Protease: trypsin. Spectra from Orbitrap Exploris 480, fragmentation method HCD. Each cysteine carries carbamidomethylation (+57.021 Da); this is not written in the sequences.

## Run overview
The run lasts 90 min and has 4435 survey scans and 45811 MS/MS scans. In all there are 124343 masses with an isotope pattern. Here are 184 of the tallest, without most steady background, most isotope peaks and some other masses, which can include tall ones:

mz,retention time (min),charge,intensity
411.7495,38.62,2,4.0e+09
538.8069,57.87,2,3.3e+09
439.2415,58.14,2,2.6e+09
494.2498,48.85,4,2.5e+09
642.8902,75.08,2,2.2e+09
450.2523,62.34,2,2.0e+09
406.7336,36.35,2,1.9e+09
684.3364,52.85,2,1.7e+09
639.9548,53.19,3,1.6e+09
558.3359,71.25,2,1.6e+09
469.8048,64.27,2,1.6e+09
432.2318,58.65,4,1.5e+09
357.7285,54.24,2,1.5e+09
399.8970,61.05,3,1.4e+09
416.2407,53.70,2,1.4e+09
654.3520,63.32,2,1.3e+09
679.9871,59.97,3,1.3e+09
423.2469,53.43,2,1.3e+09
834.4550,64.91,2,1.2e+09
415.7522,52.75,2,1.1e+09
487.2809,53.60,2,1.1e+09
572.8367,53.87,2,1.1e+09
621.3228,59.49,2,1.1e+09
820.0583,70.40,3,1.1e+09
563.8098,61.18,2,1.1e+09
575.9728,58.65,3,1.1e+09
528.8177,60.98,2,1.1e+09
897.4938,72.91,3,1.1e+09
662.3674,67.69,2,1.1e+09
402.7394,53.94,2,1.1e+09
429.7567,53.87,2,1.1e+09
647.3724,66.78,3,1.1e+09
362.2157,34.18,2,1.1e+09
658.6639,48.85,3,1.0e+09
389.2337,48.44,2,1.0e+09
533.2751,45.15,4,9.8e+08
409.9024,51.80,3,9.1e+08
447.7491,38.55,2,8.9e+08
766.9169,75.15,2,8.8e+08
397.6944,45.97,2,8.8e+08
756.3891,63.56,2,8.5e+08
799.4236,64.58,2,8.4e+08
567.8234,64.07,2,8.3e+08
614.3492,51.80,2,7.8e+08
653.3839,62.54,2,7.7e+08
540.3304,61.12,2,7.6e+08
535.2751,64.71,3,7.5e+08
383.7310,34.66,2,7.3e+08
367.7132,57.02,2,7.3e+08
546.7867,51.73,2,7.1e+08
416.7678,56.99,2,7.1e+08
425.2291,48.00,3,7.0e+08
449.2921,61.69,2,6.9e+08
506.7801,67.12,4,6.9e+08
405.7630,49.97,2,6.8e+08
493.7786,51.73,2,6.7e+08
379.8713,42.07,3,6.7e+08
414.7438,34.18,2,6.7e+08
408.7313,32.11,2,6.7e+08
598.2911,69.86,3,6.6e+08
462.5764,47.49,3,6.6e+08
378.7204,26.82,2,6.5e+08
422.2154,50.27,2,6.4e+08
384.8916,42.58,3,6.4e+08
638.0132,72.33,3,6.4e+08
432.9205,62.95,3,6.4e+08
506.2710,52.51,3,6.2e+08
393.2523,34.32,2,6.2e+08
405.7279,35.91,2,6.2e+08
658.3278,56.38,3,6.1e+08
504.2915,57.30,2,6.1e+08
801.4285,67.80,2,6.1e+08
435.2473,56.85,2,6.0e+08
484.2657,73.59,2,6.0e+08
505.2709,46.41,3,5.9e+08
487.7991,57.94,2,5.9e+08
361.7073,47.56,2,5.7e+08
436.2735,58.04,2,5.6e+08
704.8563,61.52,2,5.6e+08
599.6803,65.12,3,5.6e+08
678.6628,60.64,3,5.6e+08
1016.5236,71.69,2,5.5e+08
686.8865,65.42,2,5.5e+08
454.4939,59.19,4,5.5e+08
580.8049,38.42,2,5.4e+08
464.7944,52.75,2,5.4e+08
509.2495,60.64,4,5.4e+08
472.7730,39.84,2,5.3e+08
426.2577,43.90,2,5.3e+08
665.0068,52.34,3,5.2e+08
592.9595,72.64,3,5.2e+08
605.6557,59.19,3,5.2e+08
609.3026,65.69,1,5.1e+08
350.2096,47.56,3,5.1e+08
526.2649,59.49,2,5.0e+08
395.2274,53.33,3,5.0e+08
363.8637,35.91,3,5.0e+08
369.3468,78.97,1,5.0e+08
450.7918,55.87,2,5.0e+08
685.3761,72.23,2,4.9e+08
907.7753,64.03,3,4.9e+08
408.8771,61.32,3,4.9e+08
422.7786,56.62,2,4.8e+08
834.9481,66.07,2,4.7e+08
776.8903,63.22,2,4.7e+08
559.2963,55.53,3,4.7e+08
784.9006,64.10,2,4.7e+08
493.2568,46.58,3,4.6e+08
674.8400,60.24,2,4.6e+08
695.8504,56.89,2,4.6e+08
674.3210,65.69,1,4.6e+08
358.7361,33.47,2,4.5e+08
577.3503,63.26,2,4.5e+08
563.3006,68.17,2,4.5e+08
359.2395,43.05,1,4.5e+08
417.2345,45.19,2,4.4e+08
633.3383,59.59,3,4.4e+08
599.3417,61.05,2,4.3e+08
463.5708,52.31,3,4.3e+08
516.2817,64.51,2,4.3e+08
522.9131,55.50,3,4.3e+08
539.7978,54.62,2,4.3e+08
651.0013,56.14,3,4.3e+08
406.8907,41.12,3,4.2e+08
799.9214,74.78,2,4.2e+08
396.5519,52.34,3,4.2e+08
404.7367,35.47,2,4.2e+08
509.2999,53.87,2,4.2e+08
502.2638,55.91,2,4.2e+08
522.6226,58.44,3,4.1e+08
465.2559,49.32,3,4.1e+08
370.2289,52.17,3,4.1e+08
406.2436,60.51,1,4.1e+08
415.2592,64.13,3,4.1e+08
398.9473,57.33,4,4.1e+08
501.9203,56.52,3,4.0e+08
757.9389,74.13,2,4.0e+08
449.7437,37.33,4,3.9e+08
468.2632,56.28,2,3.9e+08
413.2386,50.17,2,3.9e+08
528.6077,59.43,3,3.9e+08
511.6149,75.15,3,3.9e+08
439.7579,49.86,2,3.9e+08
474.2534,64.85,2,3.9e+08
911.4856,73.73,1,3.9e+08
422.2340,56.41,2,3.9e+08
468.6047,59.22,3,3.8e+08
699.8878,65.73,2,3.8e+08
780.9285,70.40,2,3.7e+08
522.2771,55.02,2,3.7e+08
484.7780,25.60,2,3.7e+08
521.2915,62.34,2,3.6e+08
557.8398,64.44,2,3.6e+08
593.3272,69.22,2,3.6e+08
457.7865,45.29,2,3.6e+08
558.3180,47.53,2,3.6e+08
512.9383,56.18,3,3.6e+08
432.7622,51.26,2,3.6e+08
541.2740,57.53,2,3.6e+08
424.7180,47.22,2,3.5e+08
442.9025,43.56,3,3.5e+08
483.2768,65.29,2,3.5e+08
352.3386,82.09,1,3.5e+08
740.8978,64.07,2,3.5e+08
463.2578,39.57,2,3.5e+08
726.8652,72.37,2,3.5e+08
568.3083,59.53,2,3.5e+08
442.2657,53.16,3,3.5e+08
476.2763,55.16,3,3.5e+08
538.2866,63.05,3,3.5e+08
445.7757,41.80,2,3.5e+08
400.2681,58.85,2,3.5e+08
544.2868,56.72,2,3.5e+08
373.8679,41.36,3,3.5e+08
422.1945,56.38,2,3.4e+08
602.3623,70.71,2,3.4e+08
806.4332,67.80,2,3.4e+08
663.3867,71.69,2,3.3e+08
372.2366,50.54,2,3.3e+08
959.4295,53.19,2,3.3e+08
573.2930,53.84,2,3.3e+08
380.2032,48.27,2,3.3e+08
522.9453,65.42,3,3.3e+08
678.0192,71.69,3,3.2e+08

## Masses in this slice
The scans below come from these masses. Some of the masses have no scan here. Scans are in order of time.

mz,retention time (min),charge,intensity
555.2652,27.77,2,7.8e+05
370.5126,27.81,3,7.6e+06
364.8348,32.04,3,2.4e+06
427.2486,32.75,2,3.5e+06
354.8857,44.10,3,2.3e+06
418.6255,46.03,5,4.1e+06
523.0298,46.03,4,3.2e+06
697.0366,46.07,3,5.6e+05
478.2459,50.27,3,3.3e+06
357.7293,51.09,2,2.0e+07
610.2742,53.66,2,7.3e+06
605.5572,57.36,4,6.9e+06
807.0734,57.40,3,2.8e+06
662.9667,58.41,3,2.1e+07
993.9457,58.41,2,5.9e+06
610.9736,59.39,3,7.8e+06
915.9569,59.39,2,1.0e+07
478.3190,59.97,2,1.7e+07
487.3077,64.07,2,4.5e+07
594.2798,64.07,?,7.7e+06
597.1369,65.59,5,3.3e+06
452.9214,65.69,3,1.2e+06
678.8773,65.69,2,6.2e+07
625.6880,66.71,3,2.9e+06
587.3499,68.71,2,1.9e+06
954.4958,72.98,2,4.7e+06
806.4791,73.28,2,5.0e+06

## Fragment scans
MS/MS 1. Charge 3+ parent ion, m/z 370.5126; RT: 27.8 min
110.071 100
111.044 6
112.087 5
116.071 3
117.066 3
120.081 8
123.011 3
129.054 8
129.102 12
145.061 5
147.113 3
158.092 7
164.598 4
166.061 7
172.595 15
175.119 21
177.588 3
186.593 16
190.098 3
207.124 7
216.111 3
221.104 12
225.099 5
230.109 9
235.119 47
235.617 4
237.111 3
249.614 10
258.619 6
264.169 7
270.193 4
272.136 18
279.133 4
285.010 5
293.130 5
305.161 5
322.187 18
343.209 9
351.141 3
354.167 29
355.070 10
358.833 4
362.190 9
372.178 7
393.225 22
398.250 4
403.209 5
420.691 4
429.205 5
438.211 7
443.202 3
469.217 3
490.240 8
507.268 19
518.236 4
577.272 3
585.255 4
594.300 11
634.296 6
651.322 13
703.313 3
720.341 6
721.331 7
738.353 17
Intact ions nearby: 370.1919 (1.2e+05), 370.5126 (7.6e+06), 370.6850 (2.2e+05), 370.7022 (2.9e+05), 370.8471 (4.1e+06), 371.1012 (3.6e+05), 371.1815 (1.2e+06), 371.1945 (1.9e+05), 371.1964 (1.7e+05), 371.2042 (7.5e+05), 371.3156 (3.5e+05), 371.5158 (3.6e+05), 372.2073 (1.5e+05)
What each peak is:
- 110.071: immonium H
- 112.087: immonium R-NH3
- 117.066: internal SG-CO
- 120.081: immonium F
- 145.061: internal SG
- 158.092: y1-NH3
- 175.119: y1
- 177.588: b3-H2O++
- 186.593: b3++
- 207.124: a2
- 221.104: b4-H2O++
- 225.099: internal HS
- 230.109: b4++
- 235.119: b2
- 249.614: b5-H2O++
- 258.619: b5++
- 293.130: b6-H2O++
- 305.161: y2-NH3
- 322.187: y2
- 354.167: b3-H2O
- 372.178: b3
- 393.225: y3
- 429.205: y8-H2O++
- 438.211: y8++
- 490.240: y4-NH3
- 507.268: y4
- 577.272: y5-NH3
- 585.255: b6-H2O
- 594.300: y5
- 634.296: y6-NH3
- 651.322: y6
- 720.341: y7-H2O
- 721.331: y7-NH3
- 738.353: y7
Interpretation: HPHSGSNAFR [99%]

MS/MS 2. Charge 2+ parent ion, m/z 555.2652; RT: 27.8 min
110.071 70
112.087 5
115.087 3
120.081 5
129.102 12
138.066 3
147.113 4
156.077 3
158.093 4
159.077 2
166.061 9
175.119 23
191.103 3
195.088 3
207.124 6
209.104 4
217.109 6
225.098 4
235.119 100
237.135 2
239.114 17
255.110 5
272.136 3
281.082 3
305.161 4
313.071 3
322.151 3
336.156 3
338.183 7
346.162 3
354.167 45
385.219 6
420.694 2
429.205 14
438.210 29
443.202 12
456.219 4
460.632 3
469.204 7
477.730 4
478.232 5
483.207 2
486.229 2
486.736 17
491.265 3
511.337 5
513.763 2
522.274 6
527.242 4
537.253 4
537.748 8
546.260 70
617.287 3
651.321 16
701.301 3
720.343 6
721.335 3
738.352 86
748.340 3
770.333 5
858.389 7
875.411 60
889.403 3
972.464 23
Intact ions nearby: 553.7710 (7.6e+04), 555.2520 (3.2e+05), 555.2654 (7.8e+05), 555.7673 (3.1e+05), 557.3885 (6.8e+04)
The same neutral mass as scan 1, at another charge and at about the same time. Recurring here: scan 1's b2, y1, y6, y7 and y8++.
What each peak is:
- 110.071: immonium H
- 112.087: immonium R-NH3
- 120.081: immonium F
- 158.093: y1-NH3
- 175.119: y1
- 207.124: a2
- 217.109: b2-H2O
- 225.098: internal HS
- 235.119: b2
- 305.161: y2-NH3
- 322.151: internal PHS
- 354.167: b3-H2O
- 429.205: y8-H2O++
- 438.210: y8++
- 477.730: y9-H2O++
- 486.736: y9++
- 546.260: p-H2O++
- 651.321: y6
- 720.343: y7-H2O
- 738.352: y7
- 770.333: b8-H2O
- 858.389: y8-NH3
- 875.411: y8
- 972.464: y9
Interpretation: HPHSGSNAFR [98%]

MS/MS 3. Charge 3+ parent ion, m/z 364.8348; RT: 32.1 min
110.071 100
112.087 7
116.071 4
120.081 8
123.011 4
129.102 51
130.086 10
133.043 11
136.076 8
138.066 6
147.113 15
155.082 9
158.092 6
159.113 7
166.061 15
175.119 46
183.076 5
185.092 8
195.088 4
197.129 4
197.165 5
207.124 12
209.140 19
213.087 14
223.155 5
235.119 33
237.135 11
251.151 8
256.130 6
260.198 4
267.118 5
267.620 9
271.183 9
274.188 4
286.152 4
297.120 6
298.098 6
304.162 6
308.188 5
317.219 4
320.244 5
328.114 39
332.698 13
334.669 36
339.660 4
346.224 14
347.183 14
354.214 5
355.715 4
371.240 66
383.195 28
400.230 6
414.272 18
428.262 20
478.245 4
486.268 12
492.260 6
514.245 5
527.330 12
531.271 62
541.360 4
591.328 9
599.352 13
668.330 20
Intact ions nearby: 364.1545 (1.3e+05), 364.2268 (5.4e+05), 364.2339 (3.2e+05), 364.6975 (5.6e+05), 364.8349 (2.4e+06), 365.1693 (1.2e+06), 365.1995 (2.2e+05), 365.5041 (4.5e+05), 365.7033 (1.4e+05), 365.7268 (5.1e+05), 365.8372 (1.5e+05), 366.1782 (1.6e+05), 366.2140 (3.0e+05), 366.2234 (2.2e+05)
What each peak is:
- 110.071: immonium H
- 112.087: immonium R-NH3
- 133.043: immonium C(cam)
- 158.092: y1-NH3
- 175.119: y1
- 185.092: a2
- 197.129: internal PV
- 207.124: internal PH-CO
- 213.087: b2
- 235.119: internal PH
- 274.188: y2
- 298.098: internal HC
- 328.114: b3
- 334.669: y5++
- 354.214: y3-NH3
- 371.240: y3
- 383.195: y6++
- 514.245: y4-NH3
- 531.271: y4
- 668.330: y5
Interpretation: PDDPHCPVR [99%]

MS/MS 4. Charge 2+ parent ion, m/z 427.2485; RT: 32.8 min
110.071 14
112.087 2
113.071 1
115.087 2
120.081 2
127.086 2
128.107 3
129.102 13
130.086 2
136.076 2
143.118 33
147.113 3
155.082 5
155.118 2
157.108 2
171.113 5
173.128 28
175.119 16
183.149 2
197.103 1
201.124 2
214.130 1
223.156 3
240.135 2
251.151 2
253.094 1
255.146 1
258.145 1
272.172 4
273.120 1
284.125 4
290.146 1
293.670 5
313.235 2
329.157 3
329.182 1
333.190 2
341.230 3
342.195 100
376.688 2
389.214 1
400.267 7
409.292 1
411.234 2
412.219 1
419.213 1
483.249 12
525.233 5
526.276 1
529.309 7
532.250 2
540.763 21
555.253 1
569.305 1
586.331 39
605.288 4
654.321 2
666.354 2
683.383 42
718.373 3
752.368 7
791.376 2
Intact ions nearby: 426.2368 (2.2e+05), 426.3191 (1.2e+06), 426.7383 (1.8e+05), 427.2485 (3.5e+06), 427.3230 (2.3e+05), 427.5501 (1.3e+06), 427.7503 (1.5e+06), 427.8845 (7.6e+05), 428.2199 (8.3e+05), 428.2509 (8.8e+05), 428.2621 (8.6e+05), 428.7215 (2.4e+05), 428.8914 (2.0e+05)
What each peak is:
- 112.087: immonium R-NH3
- 127.086: internal PG-CO
- 143.118: a2
- 155.082: internal PG
- 157.108: y1-H2O
- 171.113: b2
- 175.119: y1
- 240.135: internal EK-H2O
- 255.146: y2-NH3
- 258.145: internal EK
- 272.172: y2
- 284.125: internal PGE
- 293.670: y5++
- 333.190: y6-H2O++
- 342.195: y6++
- 400.267: y3
- 412.219: internal PGEK
- 529.309: y4
- 569.305: y5-NH3
- 586.331: y5
- 666.354: y6-NH3
- 683.383: y6
Interpretation: GLPGEKPR [99%]

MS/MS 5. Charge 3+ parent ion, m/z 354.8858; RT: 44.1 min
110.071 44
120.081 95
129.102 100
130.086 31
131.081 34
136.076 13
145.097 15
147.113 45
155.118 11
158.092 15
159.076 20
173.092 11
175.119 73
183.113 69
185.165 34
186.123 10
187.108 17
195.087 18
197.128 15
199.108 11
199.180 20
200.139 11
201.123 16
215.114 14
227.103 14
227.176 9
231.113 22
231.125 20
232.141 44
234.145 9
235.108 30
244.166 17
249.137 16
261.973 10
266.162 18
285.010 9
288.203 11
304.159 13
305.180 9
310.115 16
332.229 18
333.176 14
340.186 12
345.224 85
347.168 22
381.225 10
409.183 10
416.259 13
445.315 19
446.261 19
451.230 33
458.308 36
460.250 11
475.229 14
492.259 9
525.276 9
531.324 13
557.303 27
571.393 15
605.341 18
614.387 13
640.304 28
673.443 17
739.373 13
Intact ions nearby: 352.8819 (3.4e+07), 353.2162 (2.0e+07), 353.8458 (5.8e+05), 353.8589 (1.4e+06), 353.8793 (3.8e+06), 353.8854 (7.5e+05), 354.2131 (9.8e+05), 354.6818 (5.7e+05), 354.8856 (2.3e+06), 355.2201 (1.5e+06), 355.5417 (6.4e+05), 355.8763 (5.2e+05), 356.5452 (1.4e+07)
What each peak is:
- 110.071: immonium H
- 158.092: y1-NH3
- 175.119: y1
- 215.114: y2-NH3
- 232.141: y2
- 249.137: b2-NH3
- 266.162: b2
- 340.186: internal PEL
- 345.224: y3
- 416.259: b7++
- 458.308: y4
- 475.229: b4-NH3
- 492.259: b4
- 571.393: y5
- 605.341: b5
Interpretation: KHPELLIGR [99%]

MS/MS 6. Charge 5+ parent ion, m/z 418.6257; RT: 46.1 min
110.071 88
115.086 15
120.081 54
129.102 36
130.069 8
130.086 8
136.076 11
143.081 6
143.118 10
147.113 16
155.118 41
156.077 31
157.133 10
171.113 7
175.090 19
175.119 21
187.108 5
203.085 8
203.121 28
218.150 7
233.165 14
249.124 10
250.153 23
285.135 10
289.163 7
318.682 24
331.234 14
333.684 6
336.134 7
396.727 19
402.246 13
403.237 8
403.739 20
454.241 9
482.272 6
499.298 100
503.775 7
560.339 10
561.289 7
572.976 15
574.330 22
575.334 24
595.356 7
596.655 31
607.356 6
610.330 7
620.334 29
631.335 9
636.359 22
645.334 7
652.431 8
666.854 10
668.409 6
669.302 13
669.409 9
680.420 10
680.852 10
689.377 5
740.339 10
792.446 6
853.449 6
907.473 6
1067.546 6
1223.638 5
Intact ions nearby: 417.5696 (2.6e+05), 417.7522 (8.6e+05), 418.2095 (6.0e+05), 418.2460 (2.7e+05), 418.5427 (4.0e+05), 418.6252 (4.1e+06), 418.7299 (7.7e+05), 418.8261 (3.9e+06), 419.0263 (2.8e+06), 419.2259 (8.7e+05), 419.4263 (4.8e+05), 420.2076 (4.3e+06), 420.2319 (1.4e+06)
What each peak is:
- 110.071: immonium H
- 115.086: internal AA-CO
- 143.081: internal AA
- 143.118: internal AV-CO
- 171.113: internal AV
- 175.090: internal MA-CO
- 175.119: y1
- 203.085: internal MA
- 203.121: a2
- 250.153: y4++
- 289.163: y2
- 318.682: y5++
- 396.727: y7++
- 402.246: y3
- 454.241: y8++
- 482.272: y4-NH3
- 499.298: y4
- 503.775: y9++
- 561.289: y10++
- 572.976: y15+++
- 596.655: y16+++
- 620.334: y17+++
- 636.359: y5
- 792.446: y7
- 907.473: y8
Interpretation: VMAAVRPDKDVDGVHPINR [99%]

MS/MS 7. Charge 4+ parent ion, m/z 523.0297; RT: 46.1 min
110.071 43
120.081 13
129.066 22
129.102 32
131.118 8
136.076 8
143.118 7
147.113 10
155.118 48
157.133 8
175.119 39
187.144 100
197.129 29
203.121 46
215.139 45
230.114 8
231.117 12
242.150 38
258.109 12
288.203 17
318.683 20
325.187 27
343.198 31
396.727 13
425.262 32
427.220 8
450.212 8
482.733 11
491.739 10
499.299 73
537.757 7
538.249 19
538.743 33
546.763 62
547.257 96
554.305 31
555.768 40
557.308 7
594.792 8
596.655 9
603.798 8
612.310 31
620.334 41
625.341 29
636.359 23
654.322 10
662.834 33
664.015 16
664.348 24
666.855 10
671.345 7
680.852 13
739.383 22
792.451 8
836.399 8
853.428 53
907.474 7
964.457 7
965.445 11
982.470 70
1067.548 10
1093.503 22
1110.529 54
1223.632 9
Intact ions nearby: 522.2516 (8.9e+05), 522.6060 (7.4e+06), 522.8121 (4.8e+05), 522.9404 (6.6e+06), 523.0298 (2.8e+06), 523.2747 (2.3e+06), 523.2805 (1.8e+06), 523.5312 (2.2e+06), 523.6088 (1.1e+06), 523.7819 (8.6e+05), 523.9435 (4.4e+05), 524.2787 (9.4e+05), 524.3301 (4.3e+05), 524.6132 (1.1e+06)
Same neutral mass as scan 6, in a different charge state and at about the same time. The peaks in common include that scan's y4, y5, y5++, y7, y7++, y8, y16+++ and y17+++.
What each peak is:
- 110.071: immonium H
- 175.119: y1
- 203.121: a2
- 231.117: b2
- 318.683: y5++
- 325.187: internal PIN
- 396.727: y7++
- 499.299: y4
- 596.655: y16+++
- 620.334: y17+++
- 625.341: y11++
- 636.359: y5
- 664.015: y18+++
- 664.348: y18+++ isotope
- 792.451: y7
- 907.474: y8
Interpretation: VMAAVRPDKDVDGVHPINR [99%]
Likely interfering peptide: GAITIQENNAEHIR, 3+, precursor 522.61. Ions: b2 129.066, b3 242.150, y2 288.203, b4 343.198, y3 425.262, y4 554.305, y6 739.383, y7 853.428, y8 982.470, y9 1110.529

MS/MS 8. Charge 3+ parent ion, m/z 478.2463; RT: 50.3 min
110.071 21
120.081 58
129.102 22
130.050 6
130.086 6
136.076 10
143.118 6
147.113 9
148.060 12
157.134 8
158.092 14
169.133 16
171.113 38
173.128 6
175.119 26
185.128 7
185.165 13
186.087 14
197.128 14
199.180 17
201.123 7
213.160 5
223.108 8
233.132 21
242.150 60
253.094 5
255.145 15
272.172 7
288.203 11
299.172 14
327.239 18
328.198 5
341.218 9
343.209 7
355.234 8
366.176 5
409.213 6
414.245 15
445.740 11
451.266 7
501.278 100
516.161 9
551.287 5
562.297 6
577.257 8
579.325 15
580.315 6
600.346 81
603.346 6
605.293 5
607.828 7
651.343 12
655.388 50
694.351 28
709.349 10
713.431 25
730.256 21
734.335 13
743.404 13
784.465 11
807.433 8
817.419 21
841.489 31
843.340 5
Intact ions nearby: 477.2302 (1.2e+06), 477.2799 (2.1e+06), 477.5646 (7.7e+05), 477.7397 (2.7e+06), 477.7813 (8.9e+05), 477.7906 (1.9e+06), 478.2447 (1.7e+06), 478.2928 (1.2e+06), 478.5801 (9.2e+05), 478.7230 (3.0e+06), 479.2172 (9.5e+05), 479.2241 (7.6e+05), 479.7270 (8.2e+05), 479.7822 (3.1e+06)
What each peak is: none
Interpretation: none found
A peptide near this m/z would explain some peaks: LGALVSAAPR, 2+, precursor 477.79. Ions: b2 171.113, y1 175.119, b3 242.150, y2 272.172, y3 343.209, b4 355.234, y4 414.245, y5 501.278, y6 600.346, y7 713.431, y8 784.465, y9 841.489

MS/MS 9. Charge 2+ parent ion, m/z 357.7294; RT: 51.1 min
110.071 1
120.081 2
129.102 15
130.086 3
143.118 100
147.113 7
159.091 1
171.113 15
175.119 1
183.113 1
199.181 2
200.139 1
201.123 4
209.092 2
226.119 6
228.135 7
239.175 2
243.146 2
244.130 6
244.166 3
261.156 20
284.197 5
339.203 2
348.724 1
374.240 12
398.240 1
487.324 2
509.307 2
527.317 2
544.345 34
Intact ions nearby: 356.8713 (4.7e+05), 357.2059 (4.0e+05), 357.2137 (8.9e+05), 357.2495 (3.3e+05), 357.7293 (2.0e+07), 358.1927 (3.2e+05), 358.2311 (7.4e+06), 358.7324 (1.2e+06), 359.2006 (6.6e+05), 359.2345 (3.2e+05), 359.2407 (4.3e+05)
What each peak is:
- 129.102: y1-H2O
- 130.086: y1-NH3
- 143.118: a2
- 147.113: y1
- 171.113: b2
- 200.139: a3
- 228.135: b3
- 243.146: y2-H2O
- 244.130: y2-NH3
- 244.166: y4++
- 261.156: y2
- 284.197: internal IGL
- 348.724: p-H2O++
- 374.240: y3
- 398.240: internal GLLN
- 487.324: y4
- 527.317: y5-NH3
- 544.345: y5
Interpretation: GIGLLNK [60%] or GIGLINK [15%]
The sequence fits with Ile and with Leu.

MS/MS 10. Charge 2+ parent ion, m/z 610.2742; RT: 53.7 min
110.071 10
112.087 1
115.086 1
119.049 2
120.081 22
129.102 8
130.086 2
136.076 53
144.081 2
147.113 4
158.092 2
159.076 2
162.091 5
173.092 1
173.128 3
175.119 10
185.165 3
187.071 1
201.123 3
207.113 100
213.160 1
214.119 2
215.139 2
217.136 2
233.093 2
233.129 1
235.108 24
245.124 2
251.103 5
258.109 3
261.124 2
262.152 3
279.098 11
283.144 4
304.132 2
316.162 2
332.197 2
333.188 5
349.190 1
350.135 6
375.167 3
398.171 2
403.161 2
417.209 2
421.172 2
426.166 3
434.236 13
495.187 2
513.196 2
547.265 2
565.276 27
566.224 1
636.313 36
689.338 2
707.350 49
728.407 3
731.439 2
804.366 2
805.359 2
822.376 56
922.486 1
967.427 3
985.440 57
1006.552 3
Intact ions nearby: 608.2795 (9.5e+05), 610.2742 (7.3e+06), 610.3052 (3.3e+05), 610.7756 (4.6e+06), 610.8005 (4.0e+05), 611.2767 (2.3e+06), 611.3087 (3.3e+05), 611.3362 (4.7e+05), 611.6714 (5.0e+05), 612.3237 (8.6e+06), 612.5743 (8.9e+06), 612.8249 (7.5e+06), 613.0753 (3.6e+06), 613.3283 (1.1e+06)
What each peak is:
- 112.087: immonium R-NH3
- 120.081: immonium F
- 136.076: immonium Y
- 158.092: y1-NH3
- 159.076: internal AS
- 173.092: internal TA
- 175.119: y1
- 187.071: internal DA
- 207.113: a2
- 235.108: b2
- 245.124: y2-NH3
- 251.103: internal YD-CO
- 258.109: internal DAA
- 262.152: y2
- 279.098: internal YD
- 283.144: y5++
- 304.132: internal AMT
- 316.162: y3-NH3
- 333.188: y3
- 350.135: internal YDA
- 375.167: internal AAMT
- 398.171: b3
- 417.209: y4-NH3
- 421.172: internal YDAA
- 426.166: internal FYD
- 434.236: y4
- 495.187: b4-H2O
- 513.196: b4
- 547.265: y5-H2O
- 565.276: y5
- 566.224: b5-H2O
- 636.313: y6
- 689.338: y7-H2O
- 707.350: y7
- 804.366: y8-H2O
- 822.376: y8
- 967.427: y9-H2O
- 985.440: y9
Interpretation: SFYDAAMTASR [99%]

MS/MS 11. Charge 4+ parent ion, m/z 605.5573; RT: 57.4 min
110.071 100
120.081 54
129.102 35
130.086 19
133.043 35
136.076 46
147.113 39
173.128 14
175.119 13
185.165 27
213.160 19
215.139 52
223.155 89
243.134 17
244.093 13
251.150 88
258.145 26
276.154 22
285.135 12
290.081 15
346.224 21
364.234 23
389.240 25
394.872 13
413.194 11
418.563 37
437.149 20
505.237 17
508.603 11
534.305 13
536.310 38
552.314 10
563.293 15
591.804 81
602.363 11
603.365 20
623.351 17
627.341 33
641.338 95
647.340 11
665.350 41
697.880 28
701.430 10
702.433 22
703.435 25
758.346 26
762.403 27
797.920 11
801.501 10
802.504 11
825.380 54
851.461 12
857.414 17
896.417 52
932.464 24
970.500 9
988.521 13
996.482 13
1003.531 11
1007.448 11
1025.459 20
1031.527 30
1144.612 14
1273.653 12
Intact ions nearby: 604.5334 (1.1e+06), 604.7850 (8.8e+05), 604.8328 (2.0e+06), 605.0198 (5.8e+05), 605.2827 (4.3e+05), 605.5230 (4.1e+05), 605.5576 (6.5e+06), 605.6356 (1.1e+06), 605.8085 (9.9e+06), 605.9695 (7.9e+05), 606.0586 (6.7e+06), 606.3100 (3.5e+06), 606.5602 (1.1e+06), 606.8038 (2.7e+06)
What each peak is:
- 110.071: immonium H
- 120.081: immonium F
- 129.102: y1-H2O
- 130.086: y1-NH3
- 133.043: immonium C(cam)
- 147.113: y1
- 185.165: internal VL-CO
- 213.160: internal VL
- 215.139: internal IT
- 223.155: a2
- 243.134: internal LE
- 251.150: b2
- 258.145: y2-H2O
- 276.154: y2
- 290.081: internal CE
- 346.224: b3-H2O
- 364.234: b3
- 389.240: y3
- 394.872: b11+++
- 413.194: y6++
- 437.149: internal CEF
- 508.603: b14+++
- 534.305: b5-H2O
- 536.310: y4
- 552.314: b5
- 563.293: b10++
- 591.804: b11++
- 623.351: b6
- 641.338: b12++
- 647.340: y5-H2O
- 665.350: y5
- 697.880: b13++
- 762.403: b14++
- 797.920: b15++
- 825.380: y6
- 851.461: b8
- 896.417: y7
- 988.521: b9
- 1007.448: y8-H2O
- 1025.459: y8
Interpretation: HIITSAVEHHGVLEACEFLEK [99%]

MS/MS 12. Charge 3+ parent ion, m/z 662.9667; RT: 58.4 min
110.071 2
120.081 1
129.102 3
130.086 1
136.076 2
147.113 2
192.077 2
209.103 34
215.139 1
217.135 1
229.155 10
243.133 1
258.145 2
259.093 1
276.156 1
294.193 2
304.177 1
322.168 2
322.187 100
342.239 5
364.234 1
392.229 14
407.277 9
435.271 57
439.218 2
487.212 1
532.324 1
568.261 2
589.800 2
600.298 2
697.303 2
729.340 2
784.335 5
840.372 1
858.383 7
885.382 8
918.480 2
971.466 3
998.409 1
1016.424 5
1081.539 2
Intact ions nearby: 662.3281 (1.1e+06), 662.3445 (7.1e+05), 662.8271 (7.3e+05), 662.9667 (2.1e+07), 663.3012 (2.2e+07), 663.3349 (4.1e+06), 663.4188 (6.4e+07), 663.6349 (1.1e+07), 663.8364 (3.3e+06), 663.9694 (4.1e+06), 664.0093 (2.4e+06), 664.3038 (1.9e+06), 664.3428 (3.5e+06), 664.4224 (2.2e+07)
What each peak is:
- 129.102: y1-H2O
- 130.086: y1-NH3
- 136.076: immonium Y
- 147.113: y1
- 258.145: y2-H2O
- 276.156: y2
- 439.218: y3
- 487.212: b4
- 568.261: y4
- 600.298: b5
- 697.303: y5
- 729.340: b6
- 784.335: y6
- 840.372: b7-H2O
- 858.383: b7
- 885.382: y7
- 971.466: b8
- 998.409: y8-H2O
- 1016.424: y8
Interpretation: NKDELEELMTSEEYEK [99%]

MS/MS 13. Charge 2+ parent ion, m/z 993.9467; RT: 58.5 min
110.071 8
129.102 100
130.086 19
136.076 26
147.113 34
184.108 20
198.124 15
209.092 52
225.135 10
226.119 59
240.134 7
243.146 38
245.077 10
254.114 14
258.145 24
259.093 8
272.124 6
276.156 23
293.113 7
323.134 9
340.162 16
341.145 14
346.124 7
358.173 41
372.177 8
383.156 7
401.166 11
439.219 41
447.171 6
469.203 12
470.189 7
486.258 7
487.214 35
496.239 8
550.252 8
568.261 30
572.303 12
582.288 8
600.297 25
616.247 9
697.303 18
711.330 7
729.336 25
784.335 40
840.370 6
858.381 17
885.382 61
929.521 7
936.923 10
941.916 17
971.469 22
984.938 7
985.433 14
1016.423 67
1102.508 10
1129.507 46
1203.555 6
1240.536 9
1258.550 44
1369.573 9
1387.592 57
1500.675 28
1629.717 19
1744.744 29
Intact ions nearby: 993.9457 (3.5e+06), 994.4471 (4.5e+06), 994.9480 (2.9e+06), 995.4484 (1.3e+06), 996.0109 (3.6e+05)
The same neutral mass as scan 12, in a different charge state and at about the same time. Shared peaks include that scan's y1, y2, y3, y4, y5, y6, y7 and y8.
What each peak is:
- 129.102: y1-H2O
- 130.086: y1-NH3
- 136.076: immonium Y
- 147.113: y1
- 225.135: b2-H2O
- 226.119: b2-NH3
- 243.146: b2
- 245.077: internal DE
- 258.145: y2-H2O
- 259.093: internal EE
- 276.156: y2
- 293.113: internal EY
- 340.162: b3-H2O
- 341.145: b3-NH3
- 346.124: internal SEE
- 358.173: b3
- 372.177: internal ELE
- 439.219: y3
- 447.171: internal TSEE
- 469.203: b4-H2O
- 470.189: b4-NH3
- 486.258: internal KDEL
- 487.214: b4
- 550.252: y4-H2O
- 568.261: y4
- 572.303: a5
- 582.288: b5-H2O
- 600.297: b5
- 697.303: y5
- 711.330: b6-H2O
- 729.336: b6
- 784.335: y6
- 840.370: b7-H2O
- 858.381: b7
- 885.382: y7
- 936.923: y15++
- 971.469: b8
- 984.938: p-H2O++
- 985.433: p-NH3++
- 1016.423: y8
- 1102.508: b9
- 1129.507: y9
- 1203.555: b10
- 1240.536: y10-H2O
- 1258.550: y10
- 1369.573: y11-H2O
- 1387.592: y11
- 1500.675: y12
- 1629.717: y13
- 1744.744: y14
Interpretation: NKDELEELMTSEEYEK [99%]

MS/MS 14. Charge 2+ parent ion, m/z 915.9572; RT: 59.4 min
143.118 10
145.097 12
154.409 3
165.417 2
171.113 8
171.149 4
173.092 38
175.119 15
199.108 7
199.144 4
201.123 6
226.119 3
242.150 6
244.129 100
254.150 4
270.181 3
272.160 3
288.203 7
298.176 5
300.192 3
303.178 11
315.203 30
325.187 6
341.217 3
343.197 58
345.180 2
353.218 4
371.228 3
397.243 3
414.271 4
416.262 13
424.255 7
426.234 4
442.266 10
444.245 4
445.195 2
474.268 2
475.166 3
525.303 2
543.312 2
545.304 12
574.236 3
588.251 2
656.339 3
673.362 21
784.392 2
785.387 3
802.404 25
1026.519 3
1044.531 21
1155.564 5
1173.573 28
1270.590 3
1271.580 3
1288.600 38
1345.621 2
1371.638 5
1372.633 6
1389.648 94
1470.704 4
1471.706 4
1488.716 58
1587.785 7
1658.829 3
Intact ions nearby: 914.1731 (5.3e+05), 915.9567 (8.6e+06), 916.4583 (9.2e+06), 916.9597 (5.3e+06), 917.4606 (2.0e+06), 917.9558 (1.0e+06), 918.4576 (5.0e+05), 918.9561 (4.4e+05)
What each peak is:
- 143.118: internal AV-CO
- 145.097: a2
- 171.113: internal AV
- 171.149: internal VV-CO
- 173.092: b2
- 175.119: y1
- 199.144: internal VV
- 201.123: internal VT
- 226.119: b3-H2O
- 242.150: internal LQ
- 244.129: b3
- 270.181: internal AVV
- 300.192: internal VVT
- 303.178: y2
- 315.203: a4
- 325.187: b4-H2O
- 341.217: internal AAVV
- 343.197: b4
- 371.228: internal AVVT
- 414.271: a5
- 416.262: y3
- 424.255: b5-H2O
- 442.266: b5
- 445.195: internal VTDE
- 475.166: internal TDEE
- 525.303: b6-H2O
- 543.312: b6
- 545.304: y4
- 656.339: y5-NH3
- 673.362: y5
- 784.392: y6-H2O
- 802.404: y6
- 1026.519: y8-H2O
- 1044.531: y8
- 1155.564: y9-H2O
- 1173.573: y9
- 1270.590: y10-H2O
- 1271.580: y10-NH3
- 1288.600: y10
- 1371.638: y11-H2O
- 1372.633: y11-NH3
- 1389.648: y11
- 1470.704: y12-H2O
- 1471.706: y12-H2O isotope
- 1488.716: y12
- 1587.785: y13
- 1658.829: y14
Interpretation: TAAVVTDEELEQELQR [99%]

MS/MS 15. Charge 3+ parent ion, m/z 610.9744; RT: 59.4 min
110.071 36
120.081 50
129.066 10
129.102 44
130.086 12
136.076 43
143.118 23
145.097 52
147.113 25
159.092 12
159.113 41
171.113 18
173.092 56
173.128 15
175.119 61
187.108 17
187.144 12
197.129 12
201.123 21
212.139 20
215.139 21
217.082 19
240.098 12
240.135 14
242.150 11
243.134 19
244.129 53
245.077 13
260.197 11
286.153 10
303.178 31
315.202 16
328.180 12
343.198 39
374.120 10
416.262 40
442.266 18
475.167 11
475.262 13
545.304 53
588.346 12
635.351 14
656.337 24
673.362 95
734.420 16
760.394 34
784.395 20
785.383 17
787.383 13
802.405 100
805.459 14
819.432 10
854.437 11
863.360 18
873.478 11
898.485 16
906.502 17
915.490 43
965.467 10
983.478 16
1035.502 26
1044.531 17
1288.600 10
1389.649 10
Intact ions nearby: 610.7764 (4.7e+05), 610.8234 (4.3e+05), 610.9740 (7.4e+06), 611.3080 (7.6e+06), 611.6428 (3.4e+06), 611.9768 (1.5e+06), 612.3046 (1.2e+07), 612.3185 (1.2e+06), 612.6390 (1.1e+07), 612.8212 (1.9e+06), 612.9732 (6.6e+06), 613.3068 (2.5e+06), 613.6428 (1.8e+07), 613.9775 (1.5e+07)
Same neutral mass as scan 14, in a different charge state and at about the same time. Shared peaks include that scan's y2, y3, y4, y5, y6, y8, y10 and y11.
What each peak is:
- 143.118: internal AV-CO
- 145.097: a2
- 171.113: internal AV
- 173.092: b2
- 173.128: internal VT-CO
- 175.119: y1
- 201.123: internal VT
- 215.139: internal EL-CO
- 217.082: internal TD
- 242.150: internal LQ
- 243.134: internal EL
- 244.129: b3
- 245.077: internal DE
- 286.153: y2-NH3
- 303.178: y2
- 315.202: a4
- 328.180: y5-H2O++
- 343.198: b4
- 374.120: internal DEE
- 416.262: y3
- 442.266: b5
- 475.167: internal TDEE
- 545.304: y4
- 656.337: y5-NH3
- 673.362: y5
- 784.395: y6-H2O
- 785.383: y6-NH3
- 787.383: b8
- 802.405: y6
- 915.490: y7
- 1044.531: y8
- 1288.600: y10
- 1389.649: y11
Interpretation: TAAVVTDEELEQELQR [99%]

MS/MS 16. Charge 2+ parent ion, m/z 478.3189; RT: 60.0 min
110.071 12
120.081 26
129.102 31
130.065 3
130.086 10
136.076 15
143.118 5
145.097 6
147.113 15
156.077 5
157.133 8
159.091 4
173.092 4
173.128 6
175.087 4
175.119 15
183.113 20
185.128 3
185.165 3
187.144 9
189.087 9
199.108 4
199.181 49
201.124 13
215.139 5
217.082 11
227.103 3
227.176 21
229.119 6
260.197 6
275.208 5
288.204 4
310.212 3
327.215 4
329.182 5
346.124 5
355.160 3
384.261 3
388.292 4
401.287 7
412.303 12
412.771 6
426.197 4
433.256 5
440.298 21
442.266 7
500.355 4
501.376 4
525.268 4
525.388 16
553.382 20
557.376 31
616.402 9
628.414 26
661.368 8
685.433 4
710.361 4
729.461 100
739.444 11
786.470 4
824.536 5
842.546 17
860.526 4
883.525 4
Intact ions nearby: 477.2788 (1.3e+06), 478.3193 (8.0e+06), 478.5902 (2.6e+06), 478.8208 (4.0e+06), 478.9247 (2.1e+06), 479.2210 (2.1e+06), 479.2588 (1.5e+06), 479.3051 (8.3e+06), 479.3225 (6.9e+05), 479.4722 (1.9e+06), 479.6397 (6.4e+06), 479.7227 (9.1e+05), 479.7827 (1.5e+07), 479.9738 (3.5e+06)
What each peak is:
- 145.097: internal TA-CO
- 173.092: internal TA
- 175.119: y1
- 187.144: internal LT-CO
- 199.181: a2
- 215.139: internal LT
- 227.176: b2
- 288.204: y2
- 310.212: b3-H2O
- 329.182: internal TAGV
- 384.261: y3-NH3
- 401.287: y3
- 412.771: y8-H2O++
- 500.355: y4
- 557.376: y5
- 628.414: y6
- 729.461: y7
- 824.536: y8-H2O
- 842.546: y8
Interpretation: ILTAGVILR [99%]

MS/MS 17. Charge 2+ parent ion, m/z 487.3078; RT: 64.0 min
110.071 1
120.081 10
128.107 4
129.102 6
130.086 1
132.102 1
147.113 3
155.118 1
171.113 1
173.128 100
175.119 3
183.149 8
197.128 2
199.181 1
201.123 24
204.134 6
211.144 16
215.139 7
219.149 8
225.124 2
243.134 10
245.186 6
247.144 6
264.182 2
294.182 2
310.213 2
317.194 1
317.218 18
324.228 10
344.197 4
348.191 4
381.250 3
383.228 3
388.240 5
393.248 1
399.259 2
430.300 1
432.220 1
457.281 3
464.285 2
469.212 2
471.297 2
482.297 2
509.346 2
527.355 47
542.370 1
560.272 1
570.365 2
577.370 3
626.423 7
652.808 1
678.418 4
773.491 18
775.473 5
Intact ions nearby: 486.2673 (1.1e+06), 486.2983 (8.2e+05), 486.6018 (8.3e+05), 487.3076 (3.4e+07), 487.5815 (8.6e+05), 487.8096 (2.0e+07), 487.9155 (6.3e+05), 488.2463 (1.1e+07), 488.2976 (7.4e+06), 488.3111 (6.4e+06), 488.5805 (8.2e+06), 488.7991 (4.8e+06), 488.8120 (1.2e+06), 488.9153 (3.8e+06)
What each peak is:
- 120.081: immonium F
- 129.102: y1-H2O
- 130.086: y1-NH3
- 147.113: y1
- 171.113: internal IG
- 173.128: a2
- 183.149: internal PI-CO
- 197.128: internal VP
- 201.123: b2
- 204.134: y2
- 211.144: internal PI
- 219.149: internal VF-CO
- 247.144: internal VF
- 264.182: y5++
- 310.213: internal VPI
- 317.218: y3
- 324.228: internal PII
- 344.197: internal FVP
- 348.191: b3
- 381.250: internal PIIG
- 430.300: y4
- 457.281: internal FVPI
- 527.355: y5
- 626.423: y6
- 773.491: y7
Interpretation: TVFVPIIGK [99%]

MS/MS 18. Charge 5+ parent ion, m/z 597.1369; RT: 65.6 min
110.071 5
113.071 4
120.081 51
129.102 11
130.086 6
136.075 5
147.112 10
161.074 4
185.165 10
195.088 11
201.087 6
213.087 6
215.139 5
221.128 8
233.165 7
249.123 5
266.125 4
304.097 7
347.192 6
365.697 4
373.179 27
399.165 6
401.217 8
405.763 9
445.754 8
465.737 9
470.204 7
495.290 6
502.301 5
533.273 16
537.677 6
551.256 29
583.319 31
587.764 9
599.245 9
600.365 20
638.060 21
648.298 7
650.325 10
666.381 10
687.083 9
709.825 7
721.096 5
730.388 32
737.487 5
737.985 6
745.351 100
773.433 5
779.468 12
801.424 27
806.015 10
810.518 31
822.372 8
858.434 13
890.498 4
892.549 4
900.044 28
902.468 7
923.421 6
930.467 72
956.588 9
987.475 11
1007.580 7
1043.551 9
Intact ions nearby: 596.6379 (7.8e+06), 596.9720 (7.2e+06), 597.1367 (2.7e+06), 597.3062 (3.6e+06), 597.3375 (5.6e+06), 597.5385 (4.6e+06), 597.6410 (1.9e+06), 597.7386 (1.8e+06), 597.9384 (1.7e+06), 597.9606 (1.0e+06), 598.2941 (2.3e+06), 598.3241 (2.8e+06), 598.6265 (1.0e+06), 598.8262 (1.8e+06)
What each peak is:
- 110.071: immonium H
- 120.081: immonium F
- 129.102: y1-H2O
- 130.086: y1-NH3
- 147.112: y1
- 195.088: b2
- 266.125: b3
- 405.763: y7++
- 537.677: y14+++
- 551.256: b6
- 600.365: y16+++
- 638.060: y17+++
- 650.325: b7
- 687.083: y18+++
- 737.487: y13++
- 737.985: y13++ isotope
- 806.015: y14++
- 810.518: y7
- 822.372: b9
- 900.044: y16++
- 923.421: b10
- 956.588: y17++
Interpretation: GHAGIDVGDTFIGMHLRPVVVPIRPSIK [90%]

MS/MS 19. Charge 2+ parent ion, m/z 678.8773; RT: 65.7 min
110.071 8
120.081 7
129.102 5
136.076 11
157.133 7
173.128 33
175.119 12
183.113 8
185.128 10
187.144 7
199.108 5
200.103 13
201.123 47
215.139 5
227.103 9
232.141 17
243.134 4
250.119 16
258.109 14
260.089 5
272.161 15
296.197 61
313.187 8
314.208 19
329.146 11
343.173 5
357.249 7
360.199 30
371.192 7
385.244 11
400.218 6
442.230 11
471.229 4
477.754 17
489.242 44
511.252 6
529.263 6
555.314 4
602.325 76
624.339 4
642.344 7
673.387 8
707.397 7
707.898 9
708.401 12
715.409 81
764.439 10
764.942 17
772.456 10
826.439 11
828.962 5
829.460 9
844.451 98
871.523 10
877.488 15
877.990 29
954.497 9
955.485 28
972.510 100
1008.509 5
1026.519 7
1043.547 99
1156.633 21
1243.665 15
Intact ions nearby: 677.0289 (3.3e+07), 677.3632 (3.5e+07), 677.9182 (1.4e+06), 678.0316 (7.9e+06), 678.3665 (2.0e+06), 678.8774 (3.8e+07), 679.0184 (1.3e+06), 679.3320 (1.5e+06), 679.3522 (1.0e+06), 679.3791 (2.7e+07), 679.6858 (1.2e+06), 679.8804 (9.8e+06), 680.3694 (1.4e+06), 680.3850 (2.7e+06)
What each peak is:
- 157.133: internal LA-CO
- 173.128: a2
- 175.119: y1
- 183.113: b2-H2O
- 185.128: internal LA
- 200.103: internal AQ
- 201.123: b2
- 215.139: internal EI-CO
- 232.141: y2
- 243.134: internal EI
- 258.109: internal QE
- 272.161: internal SLA
- 296.197: b3-H2O
- 313.187: internal LAQ
- 314.208: b3
- 329.146: internal AQE
- 343.173: y3-NH3
- 357.249: a4
- 360.199: y3
- 371.192: internal QEI
- 385.244: b4
- 400.218: internal SLAQ
- 442.230: internal LAQE
- 471.229: y4-H2O
- 477.754: y8-H2O++
- 489.242: y4
- 602.325: y5
- 624.339: b6-H2O
- 642.344: b6
- 715.409: y6
- 826.439: y7-H2O
- 844.451: y7
- 954.497: y8-H2O
- 955.485: y8-NH3
- 972.510: y8
- 1026.519: y9-NH3
- 1043.547: y9
- 1156.633: y10
- 1243.665: y11
Interpretation: LSLAQEILEQGR [99%]

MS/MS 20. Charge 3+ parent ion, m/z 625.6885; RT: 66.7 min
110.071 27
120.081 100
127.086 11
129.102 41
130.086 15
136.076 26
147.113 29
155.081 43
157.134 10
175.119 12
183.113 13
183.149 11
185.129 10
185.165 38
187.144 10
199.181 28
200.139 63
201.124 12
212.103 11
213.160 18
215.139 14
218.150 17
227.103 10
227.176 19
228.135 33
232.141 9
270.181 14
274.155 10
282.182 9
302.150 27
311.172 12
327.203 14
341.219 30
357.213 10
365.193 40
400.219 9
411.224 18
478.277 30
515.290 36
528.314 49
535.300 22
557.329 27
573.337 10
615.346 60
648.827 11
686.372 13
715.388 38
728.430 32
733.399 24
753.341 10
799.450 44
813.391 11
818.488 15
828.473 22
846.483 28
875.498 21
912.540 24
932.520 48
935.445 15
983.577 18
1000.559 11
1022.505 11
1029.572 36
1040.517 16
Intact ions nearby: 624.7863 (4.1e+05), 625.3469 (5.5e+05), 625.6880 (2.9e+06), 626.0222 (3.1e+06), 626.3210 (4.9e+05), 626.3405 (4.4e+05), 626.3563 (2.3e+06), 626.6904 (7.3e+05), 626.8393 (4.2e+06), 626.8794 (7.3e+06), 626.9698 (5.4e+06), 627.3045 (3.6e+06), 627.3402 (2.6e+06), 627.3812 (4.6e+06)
What each peak is:
- 110.071: immonium H
- 120.081: immonium F
- 127.086: internal GP-CO
- 129.102: y1-H2O
- 130.086: y1-NH3
- 147.113: y1
- 155.081: internal GP
- 187.144: internal TL-CO
- 200.139: a2
- 201.124: y2-NH3
- 212.103: internal PN
- 215.139: internal TL
- 218.150: y2
- 228.135: b2
- 302.150: internal PGF
- 311.172: internal PNV
- 365.193: b3
- 478.277: b4
- 515.290: y10++
- 528.314: y5
- 535.300: b5
- 615.346: y6
- 715.388: b7-H2O
- 728.430: y7
- 733.399: b7
- 818.488: a8
- 828.473: b8-H2O
- 846.483: b8
- 875.498: y8
- 932.520: y9
- 1000.559: b10
- 1029.572: y10
Interpretation: NIHLGPTLPGFLSPNVAK [99%]

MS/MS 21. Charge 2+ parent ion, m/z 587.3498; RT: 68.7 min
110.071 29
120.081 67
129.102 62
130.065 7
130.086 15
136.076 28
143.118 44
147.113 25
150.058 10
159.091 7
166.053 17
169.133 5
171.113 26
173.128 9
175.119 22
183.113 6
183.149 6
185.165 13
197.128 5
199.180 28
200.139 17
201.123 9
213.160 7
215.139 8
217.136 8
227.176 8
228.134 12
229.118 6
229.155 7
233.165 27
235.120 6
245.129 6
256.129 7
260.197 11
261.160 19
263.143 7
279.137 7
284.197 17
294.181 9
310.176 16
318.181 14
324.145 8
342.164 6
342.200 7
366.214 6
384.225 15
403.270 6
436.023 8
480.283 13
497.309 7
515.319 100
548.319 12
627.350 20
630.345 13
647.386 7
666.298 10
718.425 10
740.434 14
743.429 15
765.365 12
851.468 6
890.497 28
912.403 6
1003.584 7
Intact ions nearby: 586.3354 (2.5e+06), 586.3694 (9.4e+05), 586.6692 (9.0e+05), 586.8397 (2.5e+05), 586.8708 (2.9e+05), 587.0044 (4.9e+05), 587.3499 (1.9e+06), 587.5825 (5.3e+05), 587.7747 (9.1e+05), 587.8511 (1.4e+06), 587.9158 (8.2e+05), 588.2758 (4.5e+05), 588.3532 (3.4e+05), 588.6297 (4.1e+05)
What each peak is:
- 120.081: immonium F
- 143.118: a2
- 171.113: b2
- 256.129: internal PGT
- 260.197: y2
- 284.197: b3
- 384.225: internal PGTK
- 497.309: y5-H2O
- 515.319: y5
- 630.345: y6
- 743.429: y7
- 890.497: y8
- 1003.584: y9
Interpretation: GIIFIDPGTKI [99%]

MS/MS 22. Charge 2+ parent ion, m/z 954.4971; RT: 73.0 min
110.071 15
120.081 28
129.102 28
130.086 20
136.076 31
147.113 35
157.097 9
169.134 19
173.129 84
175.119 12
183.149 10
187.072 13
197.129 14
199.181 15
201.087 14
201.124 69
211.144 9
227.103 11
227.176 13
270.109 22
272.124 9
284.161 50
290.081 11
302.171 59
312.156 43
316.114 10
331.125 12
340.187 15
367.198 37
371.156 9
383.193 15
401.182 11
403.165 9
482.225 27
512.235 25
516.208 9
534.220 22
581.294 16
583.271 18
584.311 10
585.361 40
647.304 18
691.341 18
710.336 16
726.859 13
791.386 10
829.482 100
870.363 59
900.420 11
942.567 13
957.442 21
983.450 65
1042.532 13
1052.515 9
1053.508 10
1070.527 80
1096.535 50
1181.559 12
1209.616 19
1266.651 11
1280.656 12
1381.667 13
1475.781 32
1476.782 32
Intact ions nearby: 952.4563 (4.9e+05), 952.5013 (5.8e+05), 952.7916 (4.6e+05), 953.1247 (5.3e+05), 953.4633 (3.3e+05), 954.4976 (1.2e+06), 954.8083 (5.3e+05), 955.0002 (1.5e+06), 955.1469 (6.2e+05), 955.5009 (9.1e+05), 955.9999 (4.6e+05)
What each peak is:
- 120.081: immonium F
- 129.102: y1-H2O
- 130.086: y1-NH3
- 136.076: immonium Y
- 147.113: y1
- 173.129: a2
- 201.124: b2
- 270.109: internal PGD
- 284.161: b3-H2O
- 302.171: b3
- 340.187: internal PLE
- 371.156: internal PGDT
- 534.220: internal PGDTY
- 584.311: internal PFPLE
- 585.361: y5
- 647.304: internal PGDTYI
- 829.482: y7
- 942.567: y8
- 1475.781: y13
- 1476.782: y13 isotope
Interpretation: TVTMPGDTYIPFPLEVK [90%]

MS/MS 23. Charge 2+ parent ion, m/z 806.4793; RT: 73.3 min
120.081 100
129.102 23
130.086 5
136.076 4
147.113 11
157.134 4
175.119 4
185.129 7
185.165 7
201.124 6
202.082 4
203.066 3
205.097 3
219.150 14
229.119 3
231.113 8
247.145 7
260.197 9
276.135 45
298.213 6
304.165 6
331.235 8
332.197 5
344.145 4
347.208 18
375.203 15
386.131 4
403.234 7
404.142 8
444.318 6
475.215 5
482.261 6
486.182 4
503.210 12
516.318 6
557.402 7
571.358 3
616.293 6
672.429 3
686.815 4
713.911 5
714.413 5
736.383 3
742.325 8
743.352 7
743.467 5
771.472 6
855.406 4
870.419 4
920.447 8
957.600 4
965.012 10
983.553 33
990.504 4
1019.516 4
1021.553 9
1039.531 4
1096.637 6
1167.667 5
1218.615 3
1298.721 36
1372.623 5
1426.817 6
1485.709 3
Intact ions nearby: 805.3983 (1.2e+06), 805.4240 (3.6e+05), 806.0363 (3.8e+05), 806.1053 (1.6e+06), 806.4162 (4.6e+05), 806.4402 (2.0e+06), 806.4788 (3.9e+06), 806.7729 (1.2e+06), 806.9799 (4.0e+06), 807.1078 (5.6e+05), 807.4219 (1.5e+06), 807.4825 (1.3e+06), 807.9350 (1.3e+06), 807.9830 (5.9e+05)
What each peak is:
- 120.081: immonium F
- 157.134: a2
- 175.119: y1
- 185.129: b2
- 298.213: b3
- 332.197: internal IFA
- 516.318: b5
- 571.358: y5
- 714.413: y13++
- 771.472: y7
- 983.553: y9
- 1096.637: y10
- 1167.667: y11
Interpretation: AIIFALPDTVPTVVR [99%]
Likely interfering peptide: AGFVISDSNVKPEDTLADILALK, 3+, precursor 806.11. Ions: y1 147.113, y2 260.197, b3 276.135, y3 331.235, b4 375.203, y4 444.318, y5 557.402, y6 672.429, y7 743.467, y9 957.600, y12 1298.721, y13 1426.817

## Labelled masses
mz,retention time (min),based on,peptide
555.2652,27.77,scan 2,HPHSGSNAFR
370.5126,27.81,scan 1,HPHSGSNAFR
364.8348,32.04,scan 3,PDDPHCPVR
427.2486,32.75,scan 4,GLPGEKPR
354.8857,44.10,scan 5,KHPELLIGR
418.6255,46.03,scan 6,VMAAVRPDKDVDGVHPINR
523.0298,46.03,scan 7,VMAAVRPDKDVDGVHPINR
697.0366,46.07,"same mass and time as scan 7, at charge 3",VMAAVRPDKDVDGVHPINR
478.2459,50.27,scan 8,unlabelled
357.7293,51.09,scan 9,GIGLLNK (uncertain)
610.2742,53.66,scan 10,SFYDAAMTASR
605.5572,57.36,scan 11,HIITSAVEHHGVLEACEFLEK
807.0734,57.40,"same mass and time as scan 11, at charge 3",HIITSAVEHHGVLEACEFLEK
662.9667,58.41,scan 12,NKDELEELMTSEEYEK
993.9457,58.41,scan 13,NKDELEELMTSEEYEK
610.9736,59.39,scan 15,TAAVVTDEELEQELQR
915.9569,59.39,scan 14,TAAVVTDEELEQELQR
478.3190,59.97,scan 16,ILTAGVILR
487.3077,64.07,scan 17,TVFVPIIGK
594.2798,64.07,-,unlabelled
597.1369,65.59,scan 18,GHAGIDVGDTFIGMHLRPVVVPIRPSIK
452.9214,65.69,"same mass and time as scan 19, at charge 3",LSLAQEILEQGR
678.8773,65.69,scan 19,LSLAQEILEQGR
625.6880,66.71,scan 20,NIHLGPTLPGFLSPNVAK
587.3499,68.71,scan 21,GIIFIDPGTKI
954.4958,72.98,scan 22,TVTMPGDTYIPFPLEVK
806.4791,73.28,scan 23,AIIFALPDTVPTVVR